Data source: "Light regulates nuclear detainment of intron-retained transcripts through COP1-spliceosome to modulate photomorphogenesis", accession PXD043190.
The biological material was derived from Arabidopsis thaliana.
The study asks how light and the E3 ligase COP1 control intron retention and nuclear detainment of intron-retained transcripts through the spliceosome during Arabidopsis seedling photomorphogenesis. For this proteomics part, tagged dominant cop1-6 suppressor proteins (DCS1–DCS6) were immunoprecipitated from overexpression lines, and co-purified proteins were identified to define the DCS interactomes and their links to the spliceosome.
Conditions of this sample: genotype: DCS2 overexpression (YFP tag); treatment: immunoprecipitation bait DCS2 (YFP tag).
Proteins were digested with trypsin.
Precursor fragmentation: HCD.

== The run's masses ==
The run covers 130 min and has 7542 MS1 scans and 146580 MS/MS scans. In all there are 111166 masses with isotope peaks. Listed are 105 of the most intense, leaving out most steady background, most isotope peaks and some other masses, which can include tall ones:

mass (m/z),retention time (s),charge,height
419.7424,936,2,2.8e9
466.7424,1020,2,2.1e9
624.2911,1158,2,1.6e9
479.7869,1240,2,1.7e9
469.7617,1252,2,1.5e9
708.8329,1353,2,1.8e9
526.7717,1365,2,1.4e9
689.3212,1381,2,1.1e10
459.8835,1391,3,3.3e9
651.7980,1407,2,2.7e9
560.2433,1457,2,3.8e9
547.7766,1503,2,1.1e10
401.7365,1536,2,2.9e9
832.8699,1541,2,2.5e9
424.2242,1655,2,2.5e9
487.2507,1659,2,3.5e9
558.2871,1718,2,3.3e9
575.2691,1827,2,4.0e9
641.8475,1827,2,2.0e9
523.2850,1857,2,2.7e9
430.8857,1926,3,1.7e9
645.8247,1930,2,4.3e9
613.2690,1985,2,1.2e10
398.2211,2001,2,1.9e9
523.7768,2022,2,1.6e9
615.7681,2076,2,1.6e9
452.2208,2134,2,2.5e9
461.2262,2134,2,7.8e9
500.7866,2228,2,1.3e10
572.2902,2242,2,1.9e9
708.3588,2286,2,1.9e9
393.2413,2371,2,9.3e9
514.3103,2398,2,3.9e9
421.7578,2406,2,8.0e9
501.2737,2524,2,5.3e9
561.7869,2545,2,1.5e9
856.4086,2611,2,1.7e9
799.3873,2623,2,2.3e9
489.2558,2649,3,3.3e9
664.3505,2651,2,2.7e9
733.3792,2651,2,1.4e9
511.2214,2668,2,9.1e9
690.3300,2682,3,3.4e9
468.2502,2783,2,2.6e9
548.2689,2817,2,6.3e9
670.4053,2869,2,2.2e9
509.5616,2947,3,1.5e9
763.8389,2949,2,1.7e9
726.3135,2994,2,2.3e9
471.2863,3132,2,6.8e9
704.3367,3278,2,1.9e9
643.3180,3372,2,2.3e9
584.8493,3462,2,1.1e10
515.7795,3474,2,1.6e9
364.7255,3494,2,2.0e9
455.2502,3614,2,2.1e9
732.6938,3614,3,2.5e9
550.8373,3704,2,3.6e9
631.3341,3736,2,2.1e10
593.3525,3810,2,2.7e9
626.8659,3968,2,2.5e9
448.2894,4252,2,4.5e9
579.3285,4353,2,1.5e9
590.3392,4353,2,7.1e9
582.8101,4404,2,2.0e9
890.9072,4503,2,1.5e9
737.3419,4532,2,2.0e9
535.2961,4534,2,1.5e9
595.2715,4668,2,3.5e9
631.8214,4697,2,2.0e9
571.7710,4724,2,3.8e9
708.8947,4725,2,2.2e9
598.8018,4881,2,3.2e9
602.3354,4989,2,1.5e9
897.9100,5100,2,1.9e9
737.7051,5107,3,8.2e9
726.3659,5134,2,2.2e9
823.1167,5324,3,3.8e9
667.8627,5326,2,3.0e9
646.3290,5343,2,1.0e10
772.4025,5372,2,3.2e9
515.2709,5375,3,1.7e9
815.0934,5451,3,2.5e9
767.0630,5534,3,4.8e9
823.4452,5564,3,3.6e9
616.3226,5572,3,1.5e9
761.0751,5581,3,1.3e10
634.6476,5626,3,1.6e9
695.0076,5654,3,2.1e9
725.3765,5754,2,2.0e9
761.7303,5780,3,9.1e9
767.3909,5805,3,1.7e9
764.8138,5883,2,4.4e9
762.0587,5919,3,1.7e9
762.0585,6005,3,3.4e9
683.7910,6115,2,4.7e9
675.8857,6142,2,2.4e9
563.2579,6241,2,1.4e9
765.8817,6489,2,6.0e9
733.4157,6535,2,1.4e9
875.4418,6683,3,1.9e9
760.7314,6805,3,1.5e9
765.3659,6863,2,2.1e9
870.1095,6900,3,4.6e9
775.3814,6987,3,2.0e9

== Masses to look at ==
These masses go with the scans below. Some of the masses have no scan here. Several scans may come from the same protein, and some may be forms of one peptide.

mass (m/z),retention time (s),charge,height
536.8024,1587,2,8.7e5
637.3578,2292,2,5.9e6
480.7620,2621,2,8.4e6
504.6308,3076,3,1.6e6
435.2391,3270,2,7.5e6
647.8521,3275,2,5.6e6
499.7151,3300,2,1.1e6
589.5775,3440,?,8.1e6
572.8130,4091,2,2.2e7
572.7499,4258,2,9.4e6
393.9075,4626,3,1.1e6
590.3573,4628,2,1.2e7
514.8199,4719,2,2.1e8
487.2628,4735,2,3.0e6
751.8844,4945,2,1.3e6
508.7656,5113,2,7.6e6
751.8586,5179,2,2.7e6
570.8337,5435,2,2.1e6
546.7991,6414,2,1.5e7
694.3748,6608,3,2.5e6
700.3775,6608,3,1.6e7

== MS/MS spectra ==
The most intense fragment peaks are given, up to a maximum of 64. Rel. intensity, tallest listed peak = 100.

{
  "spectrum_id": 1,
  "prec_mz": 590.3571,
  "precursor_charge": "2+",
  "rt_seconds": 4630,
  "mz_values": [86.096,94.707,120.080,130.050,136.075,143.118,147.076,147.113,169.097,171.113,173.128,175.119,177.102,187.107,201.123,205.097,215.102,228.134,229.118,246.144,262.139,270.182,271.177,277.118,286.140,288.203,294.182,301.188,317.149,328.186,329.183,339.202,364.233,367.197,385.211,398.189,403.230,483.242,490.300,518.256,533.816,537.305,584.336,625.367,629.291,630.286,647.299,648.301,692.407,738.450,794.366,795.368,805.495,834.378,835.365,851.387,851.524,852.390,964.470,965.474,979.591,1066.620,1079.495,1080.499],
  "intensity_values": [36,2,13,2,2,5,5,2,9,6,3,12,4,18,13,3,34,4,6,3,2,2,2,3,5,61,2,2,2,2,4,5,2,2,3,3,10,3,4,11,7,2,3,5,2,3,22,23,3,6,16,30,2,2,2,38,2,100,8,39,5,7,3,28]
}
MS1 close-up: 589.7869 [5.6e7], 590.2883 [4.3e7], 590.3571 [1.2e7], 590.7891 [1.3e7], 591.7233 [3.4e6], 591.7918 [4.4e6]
Peak identities: 147.113: y1+, 262.139: y2+, 625.367: y5+, 738.450: y6+, 979.591: y9+, 490.300: y9++, 1066.620: y10+, 533.816: y10++, 201.123: b2+, 329.183: b4+, 692.407: b7+, 805.495: b8+, 173.128: a2+, 301.188: a4+, 86.096: Imm-L/I
Matches:
  ISGAILHLIDK - 99%
From: Protein EARLY-RESPONSIVE TO DEHYDRATION 7, chloroplastic (ERD7, O48832)

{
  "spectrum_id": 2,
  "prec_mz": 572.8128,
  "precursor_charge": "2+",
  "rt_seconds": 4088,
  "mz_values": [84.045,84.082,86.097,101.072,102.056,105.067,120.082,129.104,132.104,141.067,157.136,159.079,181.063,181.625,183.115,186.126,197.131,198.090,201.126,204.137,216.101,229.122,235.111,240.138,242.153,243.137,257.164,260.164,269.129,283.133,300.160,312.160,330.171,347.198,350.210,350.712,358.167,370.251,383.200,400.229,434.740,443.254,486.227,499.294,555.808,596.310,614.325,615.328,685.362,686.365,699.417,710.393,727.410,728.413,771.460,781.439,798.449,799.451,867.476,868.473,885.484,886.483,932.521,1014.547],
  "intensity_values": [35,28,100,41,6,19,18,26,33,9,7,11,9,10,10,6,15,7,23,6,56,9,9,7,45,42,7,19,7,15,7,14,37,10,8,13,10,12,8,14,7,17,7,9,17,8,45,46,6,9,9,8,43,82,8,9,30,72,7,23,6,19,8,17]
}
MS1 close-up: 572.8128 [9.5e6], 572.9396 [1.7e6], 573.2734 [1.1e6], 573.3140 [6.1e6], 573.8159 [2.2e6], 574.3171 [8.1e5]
Peak identities: 132.104: y1+, 260.164: y2+, 347.198: y3+, 257.164: b2+, 370.251: b3+, 499.294: b4+, 614.325: b5+, 727.410: b6+, 798.449: b7+, 885.484: b8+, 242.153: y2-H2O+, 243.137: y2-NH3+, 330.171: y3-NH3+, 400.229: y4-H2O+, 240.138: b2-NH3+, 596.310: b5-H2O+, 867.476: b8-H2O+, 699.417: a6+, 300.160: internal-DIA, 358.167: internal-LED, 486.227: internal-QLED, 84.045: Imm-E-H2O, 84.082: Imm-K-NH3, 86.097: Imm-L/I, 101.072: Imm-Q, 102.056: Imm-E
Matches:
  KQLEDIASQL - 99%
From: ATP synthase subunit delta, chloroplastic (ATPD, Q9SSS9)

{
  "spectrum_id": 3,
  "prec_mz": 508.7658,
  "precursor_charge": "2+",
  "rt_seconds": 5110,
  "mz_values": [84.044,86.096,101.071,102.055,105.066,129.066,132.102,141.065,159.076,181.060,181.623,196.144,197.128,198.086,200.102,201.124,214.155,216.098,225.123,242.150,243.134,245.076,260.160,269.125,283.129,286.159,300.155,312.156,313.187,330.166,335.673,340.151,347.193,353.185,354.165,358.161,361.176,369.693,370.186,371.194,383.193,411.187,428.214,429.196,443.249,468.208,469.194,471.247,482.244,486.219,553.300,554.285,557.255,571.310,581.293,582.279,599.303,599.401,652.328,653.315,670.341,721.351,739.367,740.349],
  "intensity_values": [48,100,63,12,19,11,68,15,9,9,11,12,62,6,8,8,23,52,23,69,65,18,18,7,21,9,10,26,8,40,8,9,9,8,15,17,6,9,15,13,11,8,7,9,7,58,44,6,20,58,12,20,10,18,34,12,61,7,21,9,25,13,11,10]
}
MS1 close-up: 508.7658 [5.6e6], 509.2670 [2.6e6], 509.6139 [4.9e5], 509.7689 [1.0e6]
Compared with scan 2, this peptide measures about 128.09 Da lighter. Recurring here: scan 2's y1+, y2+ and y3+. Shifted by that mass: scan 2's b3+ to 242.150 (b2+ here), b4+ to 371.194 (b3+ here), b5+ to 486.219 (b4+ here), b6+ to 599.303 (b5+ here), b7+ to 670.341 (b6+ here).
Peak identities: 132.102: y1+, 260.160: y2+, 347.193: y3+, 242.150: b2+, 371.194: b3+, 486.219: b4+, 599.303: b5+, 670.341: b6+, 243.134: y2-NH3+, 330.166: y3-NH3+, 225.123: b2-NH3+, 353.185: b3-H2O+, 354.165: b3-NH3+, 468.208: b4-H2O+, 469.194: b4-NH3+, 581.293: b5-H2O+, 582.279: b5-NH3+, 652.328: b6-H2O+, 653.315: b6-NH3+, 739.367: b7-H2O+, 740.349: b7-NH3+, 101.071: a1+, 214.155: a2+, 571.310: a5+, 141.065: internal-AS-H2O, 159.076: internal-AS, 198.086: internal-SQ-H2O, 216.098: internal-SQ, 245.076: internal-ED, 300.155: internal-DIA, 340.151: internal-LED-H2O, 358.161: internal-LED, 429.196: internal-EDIA, 471.247: internal-LEDI, 84.044: Imm-E-H2O, 86.096: Imm-L/I, 102.055: Imm-E
Matches:
  QLEDIASQL - 99%
From: ATP synthase subunit delta, chloroplastic (ATPD, Q9SSS9)

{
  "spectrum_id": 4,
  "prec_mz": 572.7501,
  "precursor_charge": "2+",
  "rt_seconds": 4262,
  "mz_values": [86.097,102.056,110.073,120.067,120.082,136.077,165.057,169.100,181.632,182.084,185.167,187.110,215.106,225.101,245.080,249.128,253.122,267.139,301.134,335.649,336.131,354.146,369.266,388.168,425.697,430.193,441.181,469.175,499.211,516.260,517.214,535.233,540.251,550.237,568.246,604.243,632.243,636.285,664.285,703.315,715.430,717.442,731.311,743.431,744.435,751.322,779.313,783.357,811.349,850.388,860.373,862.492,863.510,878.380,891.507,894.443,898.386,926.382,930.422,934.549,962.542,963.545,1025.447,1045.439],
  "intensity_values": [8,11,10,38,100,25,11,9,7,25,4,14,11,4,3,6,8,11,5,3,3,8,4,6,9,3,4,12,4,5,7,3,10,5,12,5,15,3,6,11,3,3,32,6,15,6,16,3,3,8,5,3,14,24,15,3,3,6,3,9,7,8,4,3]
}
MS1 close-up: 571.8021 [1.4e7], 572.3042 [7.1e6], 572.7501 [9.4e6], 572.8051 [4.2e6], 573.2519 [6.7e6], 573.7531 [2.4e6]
Peak identities: 120.067: y1+, 267.139: y2+, 930.422: y7+, 1045.439: y8+, 215.106: b2+, 568.246: b5+, 731.311: b6+, 878.380: b7+, 1025.447: b8+, 102.056: y1-H2O+, 249.128: y2-H2O+, 783.357: y6-H2O+, 550.237: b5-H2O+, 860.373: b7-H2O+, 187.110: a2+, 540.251: a5+, 703.315: a6+, 850.388: a7+, 225.101: internal-SH, 245.080: internal-DE, 301.134: internal-HY, 354.146: internal-ESH, 388.168: internal-SHY, 469.175: internal-DESH, 517.214: internal-ESHY, 110.073: Imm-H, 120.082: Imm-F, 136.077: Imm-Y
Matches:
  VDESHYFFT - 99%
From: Protein EARLY-RESPONSIVE TO DEHYDRATION 7, chloroplastic (ERD7, O48832)

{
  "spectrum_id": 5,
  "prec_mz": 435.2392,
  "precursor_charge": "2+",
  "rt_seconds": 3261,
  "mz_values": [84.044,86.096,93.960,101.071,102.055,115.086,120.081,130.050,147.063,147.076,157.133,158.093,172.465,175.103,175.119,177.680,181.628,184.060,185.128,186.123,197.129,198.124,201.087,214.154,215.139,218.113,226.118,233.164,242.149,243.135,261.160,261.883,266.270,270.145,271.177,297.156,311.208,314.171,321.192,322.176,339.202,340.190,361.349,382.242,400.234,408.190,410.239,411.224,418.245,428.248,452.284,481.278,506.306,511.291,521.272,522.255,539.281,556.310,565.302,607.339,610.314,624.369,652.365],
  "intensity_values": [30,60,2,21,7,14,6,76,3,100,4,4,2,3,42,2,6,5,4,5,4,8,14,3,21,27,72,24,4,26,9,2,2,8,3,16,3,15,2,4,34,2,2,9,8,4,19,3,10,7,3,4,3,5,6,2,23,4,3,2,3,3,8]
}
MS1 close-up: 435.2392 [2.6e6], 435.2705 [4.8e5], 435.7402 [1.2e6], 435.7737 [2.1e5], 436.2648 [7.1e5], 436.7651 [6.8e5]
Peak identities: 147.076: y1+, 218.113: y2+, 556.310: y5+, 243.135: b2+, 314.171: b3+, 411.224: b4+, 539.281: b5+, 652.365: b6+, 130.050: y1-NH3+, 201.087: y2-NH3+, 610.314: y6-NH3+, 521.272: b5-H2O+, 522.255: b5-NH3+, 215.139: a2+, 511.291: a5+, 624.369: a6+, 157.133: internal-LA-CO, 185.128: internal-LA, 198.124: internal-PQ-CO, 214.154: internal-QL-CO, 226.118: internal-PQ, 242.149: internal-QL, 297.156: internal-APQ, 339.202: internal-PQL, 410.239: internal-APQL, 84.044: Imm-E-H2O, 86.096: Imm-L/I, 101.071: Imm-Q, 102.055: Imm-E
Matches:
  LEAPQLAQ - 98%
From: ATP synthase subunit delta, chloroplastic (ATPD, Q9SSS9)

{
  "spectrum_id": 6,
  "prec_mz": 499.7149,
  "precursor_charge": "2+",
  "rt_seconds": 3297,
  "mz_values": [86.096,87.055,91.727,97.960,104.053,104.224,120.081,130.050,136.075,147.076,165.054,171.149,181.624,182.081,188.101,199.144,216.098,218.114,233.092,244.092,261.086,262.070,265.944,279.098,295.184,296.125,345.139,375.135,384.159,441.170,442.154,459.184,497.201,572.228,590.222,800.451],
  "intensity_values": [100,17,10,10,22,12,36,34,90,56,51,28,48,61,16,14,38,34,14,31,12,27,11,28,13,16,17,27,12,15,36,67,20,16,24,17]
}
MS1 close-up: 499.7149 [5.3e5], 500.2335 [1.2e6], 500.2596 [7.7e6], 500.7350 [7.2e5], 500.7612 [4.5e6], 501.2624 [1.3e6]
Peak identities: 182.081: y1+, 296.125: y2+, 216.098: b2+, 459.184: b4+, 590.222: b5+, 279.098: y2-NH3+, 441.170: b4-H2O+, 442.154: b4-NH3+, 87.055: a1+, 188.101: a2+, 244.092: internal-NE, 345.139: internal-TNE, 375.135: internal-NEM, 86.096: Imm-L/I, 104.053: Imm-M, 136.075: Imm-Y
Matches:
  NTNEMLNY - 99%
From: Protein EARLY-RESPONSIVE TO DEHYDRATION 7, chloroplastic (ERD7, O48832)

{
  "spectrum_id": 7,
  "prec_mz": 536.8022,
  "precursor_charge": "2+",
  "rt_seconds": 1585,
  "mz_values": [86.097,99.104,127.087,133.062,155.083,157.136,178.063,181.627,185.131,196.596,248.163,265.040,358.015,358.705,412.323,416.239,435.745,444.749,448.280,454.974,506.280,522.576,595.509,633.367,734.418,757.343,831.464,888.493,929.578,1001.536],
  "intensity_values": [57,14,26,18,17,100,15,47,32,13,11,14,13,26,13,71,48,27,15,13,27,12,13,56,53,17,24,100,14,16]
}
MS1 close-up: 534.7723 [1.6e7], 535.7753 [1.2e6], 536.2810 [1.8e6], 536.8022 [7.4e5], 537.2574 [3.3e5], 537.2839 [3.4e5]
Peak identities: 248.163: y2+, 448.280: y4+, 633.367: y6+, 734.418: y7+, 831.464: y8+, 416.239: y8++, 888.493: y9+, 444.749: y9++, 185.131: b2+, 358.705: y7-H2O++, 435.745: y9-H2O++, 157.136: a2+, 127.087: internal-GP-CO, 155.083: internal-GP, 86.097: Imm-L/I
Matches:
  ALGPTGQTVTK - 99%
From: Probable nucleoredoxin 1 (At1g60420, O80763)

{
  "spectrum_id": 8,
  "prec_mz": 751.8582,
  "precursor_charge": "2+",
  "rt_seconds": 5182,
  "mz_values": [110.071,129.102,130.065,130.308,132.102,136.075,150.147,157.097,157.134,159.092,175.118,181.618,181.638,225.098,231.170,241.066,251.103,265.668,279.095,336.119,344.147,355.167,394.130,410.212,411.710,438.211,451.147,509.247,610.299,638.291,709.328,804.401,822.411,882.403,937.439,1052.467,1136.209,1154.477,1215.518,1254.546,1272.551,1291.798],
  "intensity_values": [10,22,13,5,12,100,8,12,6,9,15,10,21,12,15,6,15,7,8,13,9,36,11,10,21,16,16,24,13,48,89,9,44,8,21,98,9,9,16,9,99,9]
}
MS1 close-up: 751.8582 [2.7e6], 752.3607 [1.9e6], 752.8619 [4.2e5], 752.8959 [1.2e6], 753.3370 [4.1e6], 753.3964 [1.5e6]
Peak identities: 132.102: y1+, 231.170: y2+, 225.098: b2+, 438.211: b4+, 509.247: b5+, 638.291: b6+, 709.328: b7+, 355.167: b7++, 822.411: b8+, 411.710: b8++, 937.439: b9+, 1052.467: b10+, 1272.551: b12+, 804.401: b8-H2O+, 1254.546: b12-H2O+, 410.212: a4+, 610.299: a6+, 129.102: internal-GV-CO, 157.097: internal-GV, 251.103: internal-DY-CO, 279.095: internal-DY, 336.119: internal-DYG, 344.147: internal-IDD, 451.147: internal-DDYG, 110.071: Imm-H, 136.075: Imm-Y
Matches:
  HSNVAEAIDDYGVL - 99%
From: Probable nucleoredoxin 1 (At1g60420, O80763)

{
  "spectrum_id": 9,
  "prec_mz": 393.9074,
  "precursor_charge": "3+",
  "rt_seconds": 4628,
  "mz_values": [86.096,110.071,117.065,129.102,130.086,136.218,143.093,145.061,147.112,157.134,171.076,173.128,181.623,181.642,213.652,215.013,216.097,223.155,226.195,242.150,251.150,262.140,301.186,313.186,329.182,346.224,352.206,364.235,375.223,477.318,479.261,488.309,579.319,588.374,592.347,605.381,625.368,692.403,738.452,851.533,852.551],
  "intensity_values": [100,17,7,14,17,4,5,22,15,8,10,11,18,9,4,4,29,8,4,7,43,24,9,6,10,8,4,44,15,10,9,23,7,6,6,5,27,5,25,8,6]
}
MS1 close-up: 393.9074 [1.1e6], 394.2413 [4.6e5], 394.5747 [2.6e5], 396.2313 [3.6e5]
The same neutral mass as scan 1, at another charge and at about the same time. The peaks in common include that scan's b4+, b7+, y1+, y2+, y5+ and y6+.
Peak identities: 147.112: y1+, 262.140: y2+, 375.223: y3+, 488.309: y4+, 625.368: y5+, 313.186: y5++, 738.452: y6+, 851.533: y7+, 329.182: b4+, 692.403: b7+, 129.102: y1-H2O+, 130.086: y1-NH3+, 173.128: a2+, 301.186: a4+, 117.065: internal-SG-CO, 145.061: internal-SG, 216.097: internal-SGA, 223.155: internal-LH-CO, 242.150: internal-GAI, 251.150: internal-LH, 364.235: internal-ILH, 477.318: internal-ILHL, 479.261: internal-HLID, 86.096: Imm-L/I, 110.071: Imm-H
Matches:
  ISGAILHLIDK - 99%
From: Protein EARLY-RESPONSIVE TO DEHYDRATION 7, chloroplastic (ERD7, O48832)

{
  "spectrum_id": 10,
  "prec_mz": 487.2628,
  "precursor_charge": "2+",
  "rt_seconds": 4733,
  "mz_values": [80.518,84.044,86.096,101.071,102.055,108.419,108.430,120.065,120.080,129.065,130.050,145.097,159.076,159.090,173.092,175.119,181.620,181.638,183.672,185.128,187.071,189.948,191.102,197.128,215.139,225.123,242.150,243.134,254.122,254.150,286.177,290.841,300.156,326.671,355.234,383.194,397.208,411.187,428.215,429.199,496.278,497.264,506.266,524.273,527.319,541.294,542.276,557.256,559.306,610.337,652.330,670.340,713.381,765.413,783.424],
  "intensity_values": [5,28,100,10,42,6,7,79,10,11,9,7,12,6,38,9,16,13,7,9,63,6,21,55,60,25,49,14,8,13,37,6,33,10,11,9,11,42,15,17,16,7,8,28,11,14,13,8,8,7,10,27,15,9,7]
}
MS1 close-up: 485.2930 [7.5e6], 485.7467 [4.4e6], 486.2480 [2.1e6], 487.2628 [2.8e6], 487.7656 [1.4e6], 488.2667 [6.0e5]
Peak identities: 120.065: y1+, 191.102: y2+, 243.134: b2+, 300.156: b3+, 429.199: b4+, 542.276: b5+, 670.340: b6+, 783.424: b7+, 173.092: y2-H2O+, 286.177: y3-H2O+, 527.319: y5-H2O+, 713.381: y7-H2O+, 225.123: b2-H2O+, 411.187: b4-H2O+, 524.273: b5-H2O+, 652.330: b6-H2O+, 765.413: b7-H2O+, 102.055: a1+, 215.139: a2+, 159.076: internal-GE-CO, 185.128: internal-LA, 187.071: internal-GE, 242.150: internal-IQ, 355.234: internal-IQL, 428.215: internal-GEIQ, 84.044: Imm-E-H2O, 86.096: Imm-L/I, 101.071: Imm-Q
Matches:
  ELGEIQLAT - 99%
From: ATP synthase subunit delta, chloroplastic (ATPD, Q9SSS9)

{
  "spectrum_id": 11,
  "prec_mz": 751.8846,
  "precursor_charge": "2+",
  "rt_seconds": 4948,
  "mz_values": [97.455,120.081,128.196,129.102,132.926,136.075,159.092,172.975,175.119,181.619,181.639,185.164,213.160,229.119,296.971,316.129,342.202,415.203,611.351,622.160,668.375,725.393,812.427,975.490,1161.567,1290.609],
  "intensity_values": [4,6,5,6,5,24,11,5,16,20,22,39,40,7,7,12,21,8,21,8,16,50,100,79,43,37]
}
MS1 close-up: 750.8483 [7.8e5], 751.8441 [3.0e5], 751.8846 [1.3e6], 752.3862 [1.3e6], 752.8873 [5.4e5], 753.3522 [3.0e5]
Peak identities: 175.119: y1+, 611.351: y5+, 668.375: y6+, 725.393: y7+, 812.427: y8+, 975.490: y9+, 1161.567: y10+, 1290.609: y11+, 213.160: b2+, 342.202: b3+, 185.164: a2+, 229.119: internal-VE, 316.129: internal-EW, 136.075: Imm-Y, 159.092: Imm-W
Matches:
  LVEWYSGGPPIER - 99%
From: Ubiquitin carboxyl-terminal hydrolase 10 (UBP10, Q9ZSB5) (or a close relative)

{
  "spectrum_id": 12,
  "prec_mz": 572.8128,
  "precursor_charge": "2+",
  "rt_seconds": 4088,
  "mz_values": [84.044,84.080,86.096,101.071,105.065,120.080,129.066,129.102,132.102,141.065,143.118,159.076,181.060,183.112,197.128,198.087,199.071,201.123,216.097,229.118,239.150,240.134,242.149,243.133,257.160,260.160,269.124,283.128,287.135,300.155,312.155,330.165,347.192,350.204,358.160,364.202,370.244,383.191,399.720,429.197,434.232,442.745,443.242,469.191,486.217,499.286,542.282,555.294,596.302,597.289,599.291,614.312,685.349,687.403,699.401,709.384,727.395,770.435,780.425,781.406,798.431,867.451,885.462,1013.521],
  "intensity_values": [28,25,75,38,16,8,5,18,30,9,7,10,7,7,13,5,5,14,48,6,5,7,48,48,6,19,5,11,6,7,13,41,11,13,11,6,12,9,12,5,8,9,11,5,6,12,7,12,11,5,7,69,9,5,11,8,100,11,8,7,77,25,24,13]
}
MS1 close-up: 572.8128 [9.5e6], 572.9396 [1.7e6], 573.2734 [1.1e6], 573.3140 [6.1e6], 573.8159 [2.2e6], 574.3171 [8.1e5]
Same precursor as scan 2 and at about the same time. The peaks in common include scan 2's b3+, b4+, b5+, b6+, b7+, y1+, y2+ and y3+.
Peak identities: 132.102: y1+, 260.160: y2+, 347.192: y3+, 257.160: b2+, 370.244: b3+, 499.286: b4+, 614.312: b5+, 727.395: b6+, 364.202: b6++, 798.431: b7+, 399.720: b7++, 885.462: b8+, 1013.521: b9+, 242.149: y2-H2O+, 243.133: y2-NH3+, 330.165: y3-NH3+, 239.150: b2-H2O+, 240.134: b2-NH3+, 596.302: b5-H2O+, 597.289: b5-NH3+, 709.384: b6-H2O+, 780.425: b7-H2O+, 781.406: b7-NH3+, 867.451: b8-H2O+, 434.232: b8-H2O++, 699.401: a6+, 770.435: a7+, 141.065: internal-AS-H2O, 159.076: internal-AS, 198.087: internal-SQ-H2O, 201.123: internal-DI-CO, 216.097: internal-SQ, 229.118: internal-DI, 269.124: internal-ASQ-H2O, 287.135: internal-ASQ, 300.155: internal-DIA, 358.160: internal-LED, 429.197: internal-EDIA, 486.217: internal-QLED, 84.044: Imm-E-H2O, 84.080: Imm-K-NH3, 86.096: Imm-L/I, 101.071: Imm-Q
Matches:
  KQLEDIASQL - 99%
From: ATP synthase subunit delta, chloroplastic (ATPD, Q9SSS9)

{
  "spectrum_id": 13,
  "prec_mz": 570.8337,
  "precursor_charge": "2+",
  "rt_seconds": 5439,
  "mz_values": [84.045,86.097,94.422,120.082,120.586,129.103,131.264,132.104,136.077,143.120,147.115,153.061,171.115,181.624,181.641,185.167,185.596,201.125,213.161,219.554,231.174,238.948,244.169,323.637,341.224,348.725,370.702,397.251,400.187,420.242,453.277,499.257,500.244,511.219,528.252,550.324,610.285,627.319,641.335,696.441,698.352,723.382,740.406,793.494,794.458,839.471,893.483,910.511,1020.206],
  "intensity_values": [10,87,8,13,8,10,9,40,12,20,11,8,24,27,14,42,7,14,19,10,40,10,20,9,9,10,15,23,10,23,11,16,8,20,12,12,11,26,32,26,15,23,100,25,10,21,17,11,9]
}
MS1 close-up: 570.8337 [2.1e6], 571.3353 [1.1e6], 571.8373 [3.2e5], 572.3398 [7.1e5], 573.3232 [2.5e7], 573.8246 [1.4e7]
Peak identities: 132.104: y1+, 231.174: y2+, 213.161: b2+, 341.224: b3+, 641.335: b6+, 740.406: b7+, 839.471: b8+, 910.511: b9+, 723.382: b7-NH3+, 893.483: b9-NH3+, 185.167: a2+, 143.120: internal-VA-CO, 171.115: internal-VA, 400.187: internal-GENV, 84.045: Imm-E-H2O, 86.097: Imm-L/I
Matches:
  IVQGENVVAVL - 99%
From: Protein EARLY-RESPONSIVE TO DEHYDRATION 7, chloroplastic (ERD7, O48832)

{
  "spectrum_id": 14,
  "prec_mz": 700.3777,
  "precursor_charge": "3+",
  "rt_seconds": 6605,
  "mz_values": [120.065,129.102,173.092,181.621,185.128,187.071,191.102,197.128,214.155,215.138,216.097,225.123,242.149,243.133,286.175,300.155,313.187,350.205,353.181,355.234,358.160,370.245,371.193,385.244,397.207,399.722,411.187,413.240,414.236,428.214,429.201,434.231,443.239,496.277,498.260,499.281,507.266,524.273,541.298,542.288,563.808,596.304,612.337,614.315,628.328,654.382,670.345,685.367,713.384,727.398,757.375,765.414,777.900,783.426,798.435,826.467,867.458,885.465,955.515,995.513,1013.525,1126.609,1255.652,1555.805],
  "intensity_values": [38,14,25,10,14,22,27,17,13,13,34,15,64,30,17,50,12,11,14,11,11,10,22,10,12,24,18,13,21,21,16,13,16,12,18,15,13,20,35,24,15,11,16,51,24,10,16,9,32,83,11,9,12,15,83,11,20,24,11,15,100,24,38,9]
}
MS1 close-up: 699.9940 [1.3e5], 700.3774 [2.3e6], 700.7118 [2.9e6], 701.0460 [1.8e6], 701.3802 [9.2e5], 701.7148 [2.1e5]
Relative to scan 2, the neutral mass is about 954.50 Da heavier. Shared peaks include that scan's b3+, b4+, b5+, b6+, b7+ and b8+.
Peak identities: 120.065: y1+, 191.102: y2+, 370.245: b3+, 499.281: b4+, 614.315: b5+, 727.398: b6+, 798.435: b7+, 399.722: b7++, 885.465: b8+, 443.239: b8++, 1013.525: b9+, 507.266: b9++, 1126.609: b10+, 563.808: b10++, 1255.652: b11+, 628.328: b11++, 713.384: b13++, 777.900: b14++, 173.092: y2-H2O+, 286.175: y3-H2O+, 414.236: y4-H2O+, 826.467: y8-H2O+, 955.515: y9-H2O+, 596.304: b5-H2O+, 867.458: b8-H2O+, 434.231: b8-H2O++, 995.513: b9-H2O+, 498.260: b9-H2O++, 185.128: internal-IA, 187.071: internal-GE, 214.155: internal-QL-CO, 215.138: internal-LE-CO, 216.097: internal-SQ, 225.123: internal-LE-H2O, 242.149: internal-QL, 243.133: internal-LE, 300.155: internal-DIA, 313.187: internal-QLA, 353.181: internal-QLE-H2O, 355.234: internal-IQL, 358.160: internal-LED, 371.193: internal-QLE, 413.240: internal-LELG, 428.214: internal-GEIQ, 429.201: internal-EDIA
Matches:
  KQLEDIASQLELGEIQLAT - 99%
From: ATP synthase subunit delta, chloroplastic (ATPD, Q9SSS9)

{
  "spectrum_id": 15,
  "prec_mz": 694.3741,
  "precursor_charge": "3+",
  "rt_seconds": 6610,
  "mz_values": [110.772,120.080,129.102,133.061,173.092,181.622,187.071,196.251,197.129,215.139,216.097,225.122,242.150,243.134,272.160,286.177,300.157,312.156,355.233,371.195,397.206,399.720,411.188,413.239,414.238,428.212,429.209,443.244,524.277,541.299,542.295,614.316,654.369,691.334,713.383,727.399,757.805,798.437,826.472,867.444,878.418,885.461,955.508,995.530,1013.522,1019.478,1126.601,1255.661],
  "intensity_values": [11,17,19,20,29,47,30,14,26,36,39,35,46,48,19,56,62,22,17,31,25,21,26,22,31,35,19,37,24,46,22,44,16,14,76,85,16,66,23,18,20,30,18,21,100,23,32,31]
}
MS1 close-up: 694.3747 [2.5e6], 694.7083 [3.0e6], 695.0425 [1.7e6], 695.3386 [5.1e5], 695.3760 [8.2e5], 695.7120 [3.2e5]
Against scan 14, this peptide measures about 18.01 Da lighter. Shared peaks include scan 14's b6+, b7+, b7++, b8+, b8++, b9+, b10+ and b11+. Shifted by that mass: that scan's y2+ to 173.092.
Peak identities: 173.092: y2+, 286.177: y3+, 414.238: y4+, 713.383: y7+, 826.472: y8+, 955.508: y9+, 614.316: b5+, 727.399: b6+, 798.437: b7+, 399.720: b7++, 885.461: b8+, 443.244: b8++, 1013.522: b9+, 1126.601: b10+, 1255.661: b11+, 397.206: y4-NH3+, 120.080: b2-H2O++, 867.444: b8-H2O+, 995.530: b9-H2O+, 187.071: internal-GE, 215.139: internal-LE-CO, 216.097: internal-SQ, 225.122: internal-LE-H2O, 242.150: internal-QL, 243.134: internal-LE, 272.160: internal-IAS, 300.157: internal-DIA, 355.233: internal-IQL, 371.195: internal-QLE, 413.239: internal-LELG, 428.212: internal-GEIQ
Matches:
  KQLEDIASQLELGEIQLAT(-h2o) - 80%
From: ATP synthase subunit delta, chloroplastic (ATPD, Q9SSS9), if the peptide is right

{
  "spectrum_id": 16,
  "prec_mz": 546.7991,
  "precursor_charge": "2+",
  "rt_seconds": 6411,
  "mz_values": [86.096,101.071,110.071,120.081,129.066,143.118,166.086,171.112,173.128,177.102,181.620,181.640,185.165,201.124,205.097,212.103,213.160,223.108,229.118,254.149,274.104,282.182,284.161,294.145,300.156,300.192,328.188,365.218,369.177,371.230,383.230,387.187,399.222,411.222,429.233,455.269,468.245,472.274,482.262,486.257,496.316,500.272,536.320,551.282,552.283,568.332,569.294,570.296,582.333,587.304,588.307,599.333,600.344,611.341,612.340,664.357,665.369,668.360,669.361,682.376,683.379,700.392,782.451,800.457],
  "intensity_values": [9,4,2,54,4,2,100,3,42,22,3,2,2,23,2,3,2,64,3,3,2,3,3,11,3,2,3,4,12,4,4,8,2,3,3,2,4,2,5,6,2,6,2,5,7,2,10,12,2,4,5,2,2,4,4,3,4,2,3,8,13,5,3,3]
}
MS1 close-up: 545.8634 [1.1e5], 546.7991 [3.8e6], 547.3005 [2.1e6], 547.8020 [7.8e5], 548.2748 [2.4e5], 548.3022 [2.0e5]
Peak identities: 166.086: y1+, 223.108: y2+, 294.145: y3+, 201.124: b2+, 429.233: b4+, 500.272: b5+, 587.304: b6+, 700.392: b7+, 205.097: y2-H2O+, 411.222: b4-H2O+, 482.262: b5-H2O+, 569.294: b6-H2O+, 682.376: b7-H2O+, 173.128: a2+, 472.274: a5+, 101.071: internal-AG-CO, 129.066: internal-AG, 143.118: internal-VA-CO, 171.112: internal-VA, 185.165: internal-VI-CO, 213.160: internal-VI, 229.118: internal-ID, 274.104: internal-DAS, 282.182: internal-SLV-H2O, 300.156: internal-IDA, 300.192: internal-SLV, 328.188: internal-VID, 371.230: internal-ASLV, 387.187: internal-IDAS, 399.222: internal-VIDA, 86.096: Imm-L/I, 120.081: Imm-F
Matches:
  TVIDASLVAGF - 99%
From: ATP synthase subunit delta, chloroplastic (ATPD, Q9SSS9)

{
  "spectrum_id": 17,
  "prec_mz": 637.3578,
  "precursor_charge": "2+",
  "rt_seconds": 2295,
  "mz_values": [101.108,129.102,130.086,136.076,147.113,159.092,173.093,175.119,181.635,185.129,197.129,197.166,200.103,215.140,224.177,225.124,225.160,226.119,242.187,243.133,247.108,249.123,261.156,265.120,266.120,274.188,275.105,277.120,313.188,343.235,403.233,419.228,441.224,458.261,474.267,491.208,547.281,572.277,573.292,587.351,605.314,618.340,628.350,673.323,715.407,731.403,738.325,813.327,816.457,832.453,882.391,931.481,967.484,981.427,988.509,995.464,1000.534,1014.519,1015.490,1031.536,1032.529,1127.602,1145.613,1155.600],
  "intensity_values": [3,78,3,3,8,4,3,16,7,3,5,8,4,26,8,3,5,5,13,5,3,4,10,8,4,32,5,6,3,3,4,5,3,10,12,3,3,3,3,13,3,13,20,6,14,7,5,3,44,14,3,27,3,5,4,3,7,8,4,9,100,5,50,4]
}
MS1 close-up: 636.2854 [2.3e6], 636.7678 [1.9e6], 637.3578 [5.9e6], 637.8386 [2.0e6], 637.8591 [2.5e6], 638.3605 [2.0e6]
Peak identities: 175.119: y1+, 274.188: y2+, 403.233: y3+, 474.267: y4+, 587.351: y5+, 715.407: y6+, 816.457: y7+, 931.481: y8+, 1032.529: y9+, 1145.613: y10+, 242.187: b2+, 343.235: b3+, 458.261: b4+, 1000.534: b9+, 1014.519: y9-H2O+, 1015.490: y9-NH3+, 1127.602: y10-H2O+, 224.177: b2-H2O+, 225.160: b2-NH3+, 101.108: a1+, 628.350: precursor-H2O++, 185.129: internal-LA, 197.129: internal-LT-H2O, 215.140: internal-LT, 313.188: internal-QLA
Matches:
  KLTDTQLAEVR - 99%
From: ATP synthase subunit delta, chloroplastic (ATPD, Q9SSS9)

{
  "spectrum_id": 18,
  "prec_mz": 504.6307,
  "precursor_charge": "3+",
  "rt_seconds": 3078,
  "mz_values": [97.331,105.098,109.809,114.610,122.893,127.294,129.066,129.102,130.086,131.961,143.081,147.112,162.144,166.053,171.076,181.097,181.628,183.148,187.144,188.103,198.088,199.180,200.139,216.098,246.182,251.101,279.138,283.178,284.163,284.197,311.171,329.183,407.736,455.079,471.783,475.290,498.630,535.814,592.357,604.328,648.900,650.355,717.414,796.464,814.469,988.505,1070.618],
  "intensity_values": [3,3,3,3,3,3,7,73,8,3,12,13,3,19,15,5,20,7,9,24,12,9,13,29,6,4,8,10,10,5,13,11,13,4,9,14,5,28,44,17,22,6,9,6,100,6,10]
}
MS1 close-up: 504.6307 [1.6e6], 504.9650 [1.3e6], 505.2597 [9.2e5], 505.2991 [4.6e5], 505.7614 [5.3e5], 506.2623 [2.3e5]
Peak identities: 147.112: y1+, 246.182: y2+, 475.290: y5+, 604.328: y6+, 717.414: y7+, 814.469: y8+, 407.736: y8++, 471.783: y9++, 1070.618: y11+, 535.814: y11++, 592.357: y12++, 648.900: y13++, 216.098: b2+, 329.183: b3+, 129.102: y1-H2O+, 130.086: y1-NH3+, 796.464: y8-H2O+, 198.088: b2-H2O+, 311.171: b3-H2O+, 188.103: a2+, 498.630: precursor-H2O+++, 129.066: internal-GA, 200.139: internal-AK, 284.197: internal-LLG
Matches:
  NTLLGAKPIEGATVK - 99%
From: Non-classical arabinogalactan protein 31 (AGP31, Q9FZA2)

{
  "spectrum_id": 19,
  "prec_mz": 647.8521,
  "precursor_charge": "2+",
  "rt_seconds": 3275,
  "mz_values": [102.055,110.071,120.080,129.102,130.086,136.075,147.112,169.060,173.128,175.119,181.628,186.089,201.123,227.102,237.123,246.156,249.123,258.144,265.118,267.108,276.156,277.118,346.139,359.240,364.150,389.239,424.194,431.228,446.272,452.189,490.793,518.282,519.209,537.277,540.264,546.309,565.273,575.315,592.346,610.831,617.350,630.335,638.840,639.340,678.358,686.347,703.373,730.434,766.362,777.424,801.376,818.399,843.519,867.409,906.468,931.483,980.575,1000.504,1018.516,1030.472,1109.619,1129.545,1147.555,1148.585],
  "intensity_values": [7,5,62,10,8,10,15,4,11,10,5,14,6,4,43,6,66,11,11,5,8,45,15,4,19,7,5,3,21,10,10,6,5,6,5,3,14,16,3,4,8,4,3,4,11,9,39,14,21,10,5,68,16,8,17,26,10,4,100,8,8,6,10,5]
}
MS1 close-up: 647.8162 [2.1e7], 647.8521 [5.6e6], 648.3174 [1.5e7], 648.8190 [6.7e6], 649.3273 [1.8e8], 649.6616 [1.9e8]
Peak identities: 147.112: y1+, 276.156: y2+, 389.239: y3+, 518.282: y4+, 617.350: y5+, 730.434: y6+, 843.519: y7+, 980.575: y8+, 490.793: y8++, 1109.619: y9+, 186.089: b2+, 452.189: b4+, 565.273: b5+, 678.358: b6+, 777.424: b7+, 906.468: b8+, 1148.585: b10+, 129.102: y1-H2O+, 130.086: y1-NH3+, 258.144: y2-H2O+, 546.309: y9-H2O++, 610.831: y10-NH3++, 169.060: b2-NH3+, 424.194: a4+, 537.277: a5+, 639.340: precursor-NH3++, 102.055: Imm-E, 110.071: Imm-H
Matches:
  GQEHLLVELEK - 99%
From: Protein EARLY-RESPONSIVE TO DEHYDRATION 7, chloroplastic (ERD7, O48832)
Probably mixed in: FESLDQESLAR (2+), giving 175.119: y1+, 246.156: y2+, 277.118: b2+, 359.240: y3+, 364.150: b3+, 446.272: y4+, 575.315: y5+, 703.373: y6+, 818.399: y7+, 931.483: y8+, 1018.516: y9+, 1147.555: y10+

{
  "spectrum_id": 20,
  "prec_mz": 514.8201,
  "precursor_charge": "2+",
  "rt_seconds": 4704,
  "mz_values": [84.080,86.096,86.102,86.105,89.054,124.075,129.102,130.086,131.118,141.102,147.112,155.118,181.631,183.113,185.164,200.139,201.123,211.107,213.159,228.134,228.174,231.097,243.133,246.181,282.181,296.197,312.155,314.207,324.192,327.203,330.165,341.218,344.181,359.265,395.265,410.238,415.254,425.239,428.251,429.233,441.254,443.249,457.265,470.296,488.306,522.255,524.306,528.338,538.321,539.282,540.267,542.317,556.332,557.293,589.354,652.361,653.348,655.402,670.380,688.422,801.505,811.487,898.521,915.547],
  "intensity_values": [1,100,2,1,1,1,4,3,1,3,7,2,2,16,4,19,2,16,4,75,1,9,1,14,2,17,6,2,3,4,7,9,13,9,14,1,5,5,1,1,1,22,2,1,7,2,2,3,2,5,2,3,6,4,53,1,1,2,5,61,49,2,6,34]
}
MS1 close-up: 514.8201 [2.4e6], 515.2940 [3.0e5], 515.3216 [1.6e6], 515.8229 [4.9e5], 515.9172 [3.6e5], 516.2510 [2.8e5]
Peak identities: 147.112: y1+, 246.181: y2+, 359.265: y3+, 488.306: y4+, 589.354: y5+, 688.422: y6+, 801.505: y7+, 915.547: y8+, 228.134: b2+, 341.218: b3+, 670.380: b6+, 129.102: y1-H2O+, 130.086: y1-NH3+, 470.296: y4-H2O+, 898.521: y8-NH3+, 211.107: b2-NH3+, 324.192: b3-NH3+, 524.306: b5-NH3+, 652.361: b6-H2O+, 653.348: b6-NH3+, 200.139: a2+, 183.113: internal-VT-H2O, 185.164: internal-IV-CO, 201.123: internal-VT, 213.159: internal-IV, 231.097: internal-TE, 243.133: internal-EI, 296.197: internal-IVT-H2O, 312.155: internal-VTE-H2O, 314.207: internal-IVT, 327.203: internal-NIV, 330.165: internal-VTE, 344.181: internal-TEI, 428.251: internal-NIVT, 443.249: internal-IVTE, 84.080: Imm-K-NH3, 86.096: Imm-L/I
Matches:
  INIVTEIVK - 99%
From: ATP synthase subunit delta, chloroplastic (ATPD, Q9SSS9)

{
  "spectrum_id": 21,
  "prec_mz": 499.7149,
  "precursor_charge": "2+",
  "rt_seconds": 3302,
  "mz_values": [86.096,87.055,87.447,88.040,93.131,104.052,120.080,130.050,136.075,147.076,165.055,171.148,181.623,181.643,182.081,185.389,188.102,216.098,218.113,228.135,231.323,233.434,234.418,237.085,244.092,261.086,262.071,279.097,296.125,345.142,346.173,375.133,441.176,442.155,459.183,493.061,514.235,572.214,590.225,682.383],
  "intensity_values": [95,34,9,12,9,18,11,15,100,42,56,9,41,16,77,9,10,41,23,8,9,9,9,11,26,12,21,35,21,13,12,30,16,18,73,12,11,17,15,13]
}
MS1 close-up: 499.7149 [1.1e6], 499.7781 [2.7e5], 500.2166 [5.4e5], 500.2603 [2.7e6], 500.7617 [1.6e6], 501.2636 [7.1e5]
The same precursor as scan 6 and at about the same time. Shared peaks include scan 6's b2+, b4+, b5+, y1+ and y2+.
Peak identities: 182.081: y1+, 296.125: y2+, 216.098: b2+, 459.183: b4+, 590.225: b5+, 279.097: y2-NH3+, 441.176: b4-H2O+, 442.155: b4-NH3+, 572.214: b5-H2O+, 87.055: a1+, 188.102: a2+, 228.135: internal-LN, 244.092: internal-NE, 345.142: internal-TNE, 375.133: internal-NEM, 86.096: Imm-L/I, 104.052: Imm-M, 136.075: Imm-Y
Matches:
  NTNEMLNY - 99%
From: Protein EARLY-RESPONSIVE TO DEHYDRATION 7, chloroplastic (ERD7, O48832)

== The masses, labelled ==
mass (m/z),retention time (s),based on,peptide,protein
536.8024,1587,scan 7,ALGPTGQTVTK,At1g60420
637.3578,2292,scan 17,KLTDTQLAEVR,ATPD
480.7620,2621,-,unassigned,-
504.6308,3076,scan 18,NTLLGAKPIEGATVK,AGP31
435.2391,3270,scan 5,LEAPQLAQ,ATPD
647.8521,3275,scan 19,GQEHLLVELEK,ERD7
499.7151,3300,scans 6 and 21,NTNEMLNY,ERD7
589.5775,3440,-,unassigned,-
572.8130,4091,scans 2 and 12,KQLEDIASQL,ATPD
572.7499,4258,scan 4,VDESHYFFT,ERD7
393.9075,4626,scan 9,ISGAILHLIDK,ERD7
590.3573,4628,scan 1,ISGAILHLIDK,ERD7
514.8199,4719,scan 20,INIVTEIVK,ATPD
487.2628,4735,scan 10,ELGEIQLAT,ATPD
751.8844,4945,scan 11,LVEWYSGGPPIER,UBP10 (or a close relative)
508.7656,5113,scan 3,QLEDIASQL,ATPD
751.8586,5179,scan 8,HSNVAEAIDDYGVL,At1g60420
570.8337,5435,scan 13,IVQGENVVAVL,ERD7
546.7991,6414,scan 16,TVIDASLVAGF,ATPD
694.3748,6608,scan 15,KQLEDIASQLELGEIQLAT(-h2o) (uncertain),"ATPD, if the peptide is right"
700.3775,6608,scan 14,KQLEDIASQLELGEIQLAT,ATPD

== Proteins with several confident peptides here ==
- Scans 1, 4, 6, 9, 13, 19 and 21: 5 peptides of Protein EARLY-RESPONSIVE TO DEHYDRATION 7, chloroplastic (ERD7, O48832). These scans cover residues 75-85, 101-111, 131-139, 161-168 and 176-186 of its 452 residues.
- Scans 2, 3, 5, 10, 12, 14, 16, 17 and 20: 8 peptides of ATP synthase subunit delta, chloroplastic (ATPD, Q9SSS9). These scans cover residues 132-140, 148-158, 163-170, 188-198 and 216-234 of its 234 residues. Scan 15 may belong here too.
- Scans 7 and 8: 2 peptides of Probable nucleoredoxin 1 (At1g60420, O80763). These scans cover residues 298-311 and 449-459 of its 578 residues.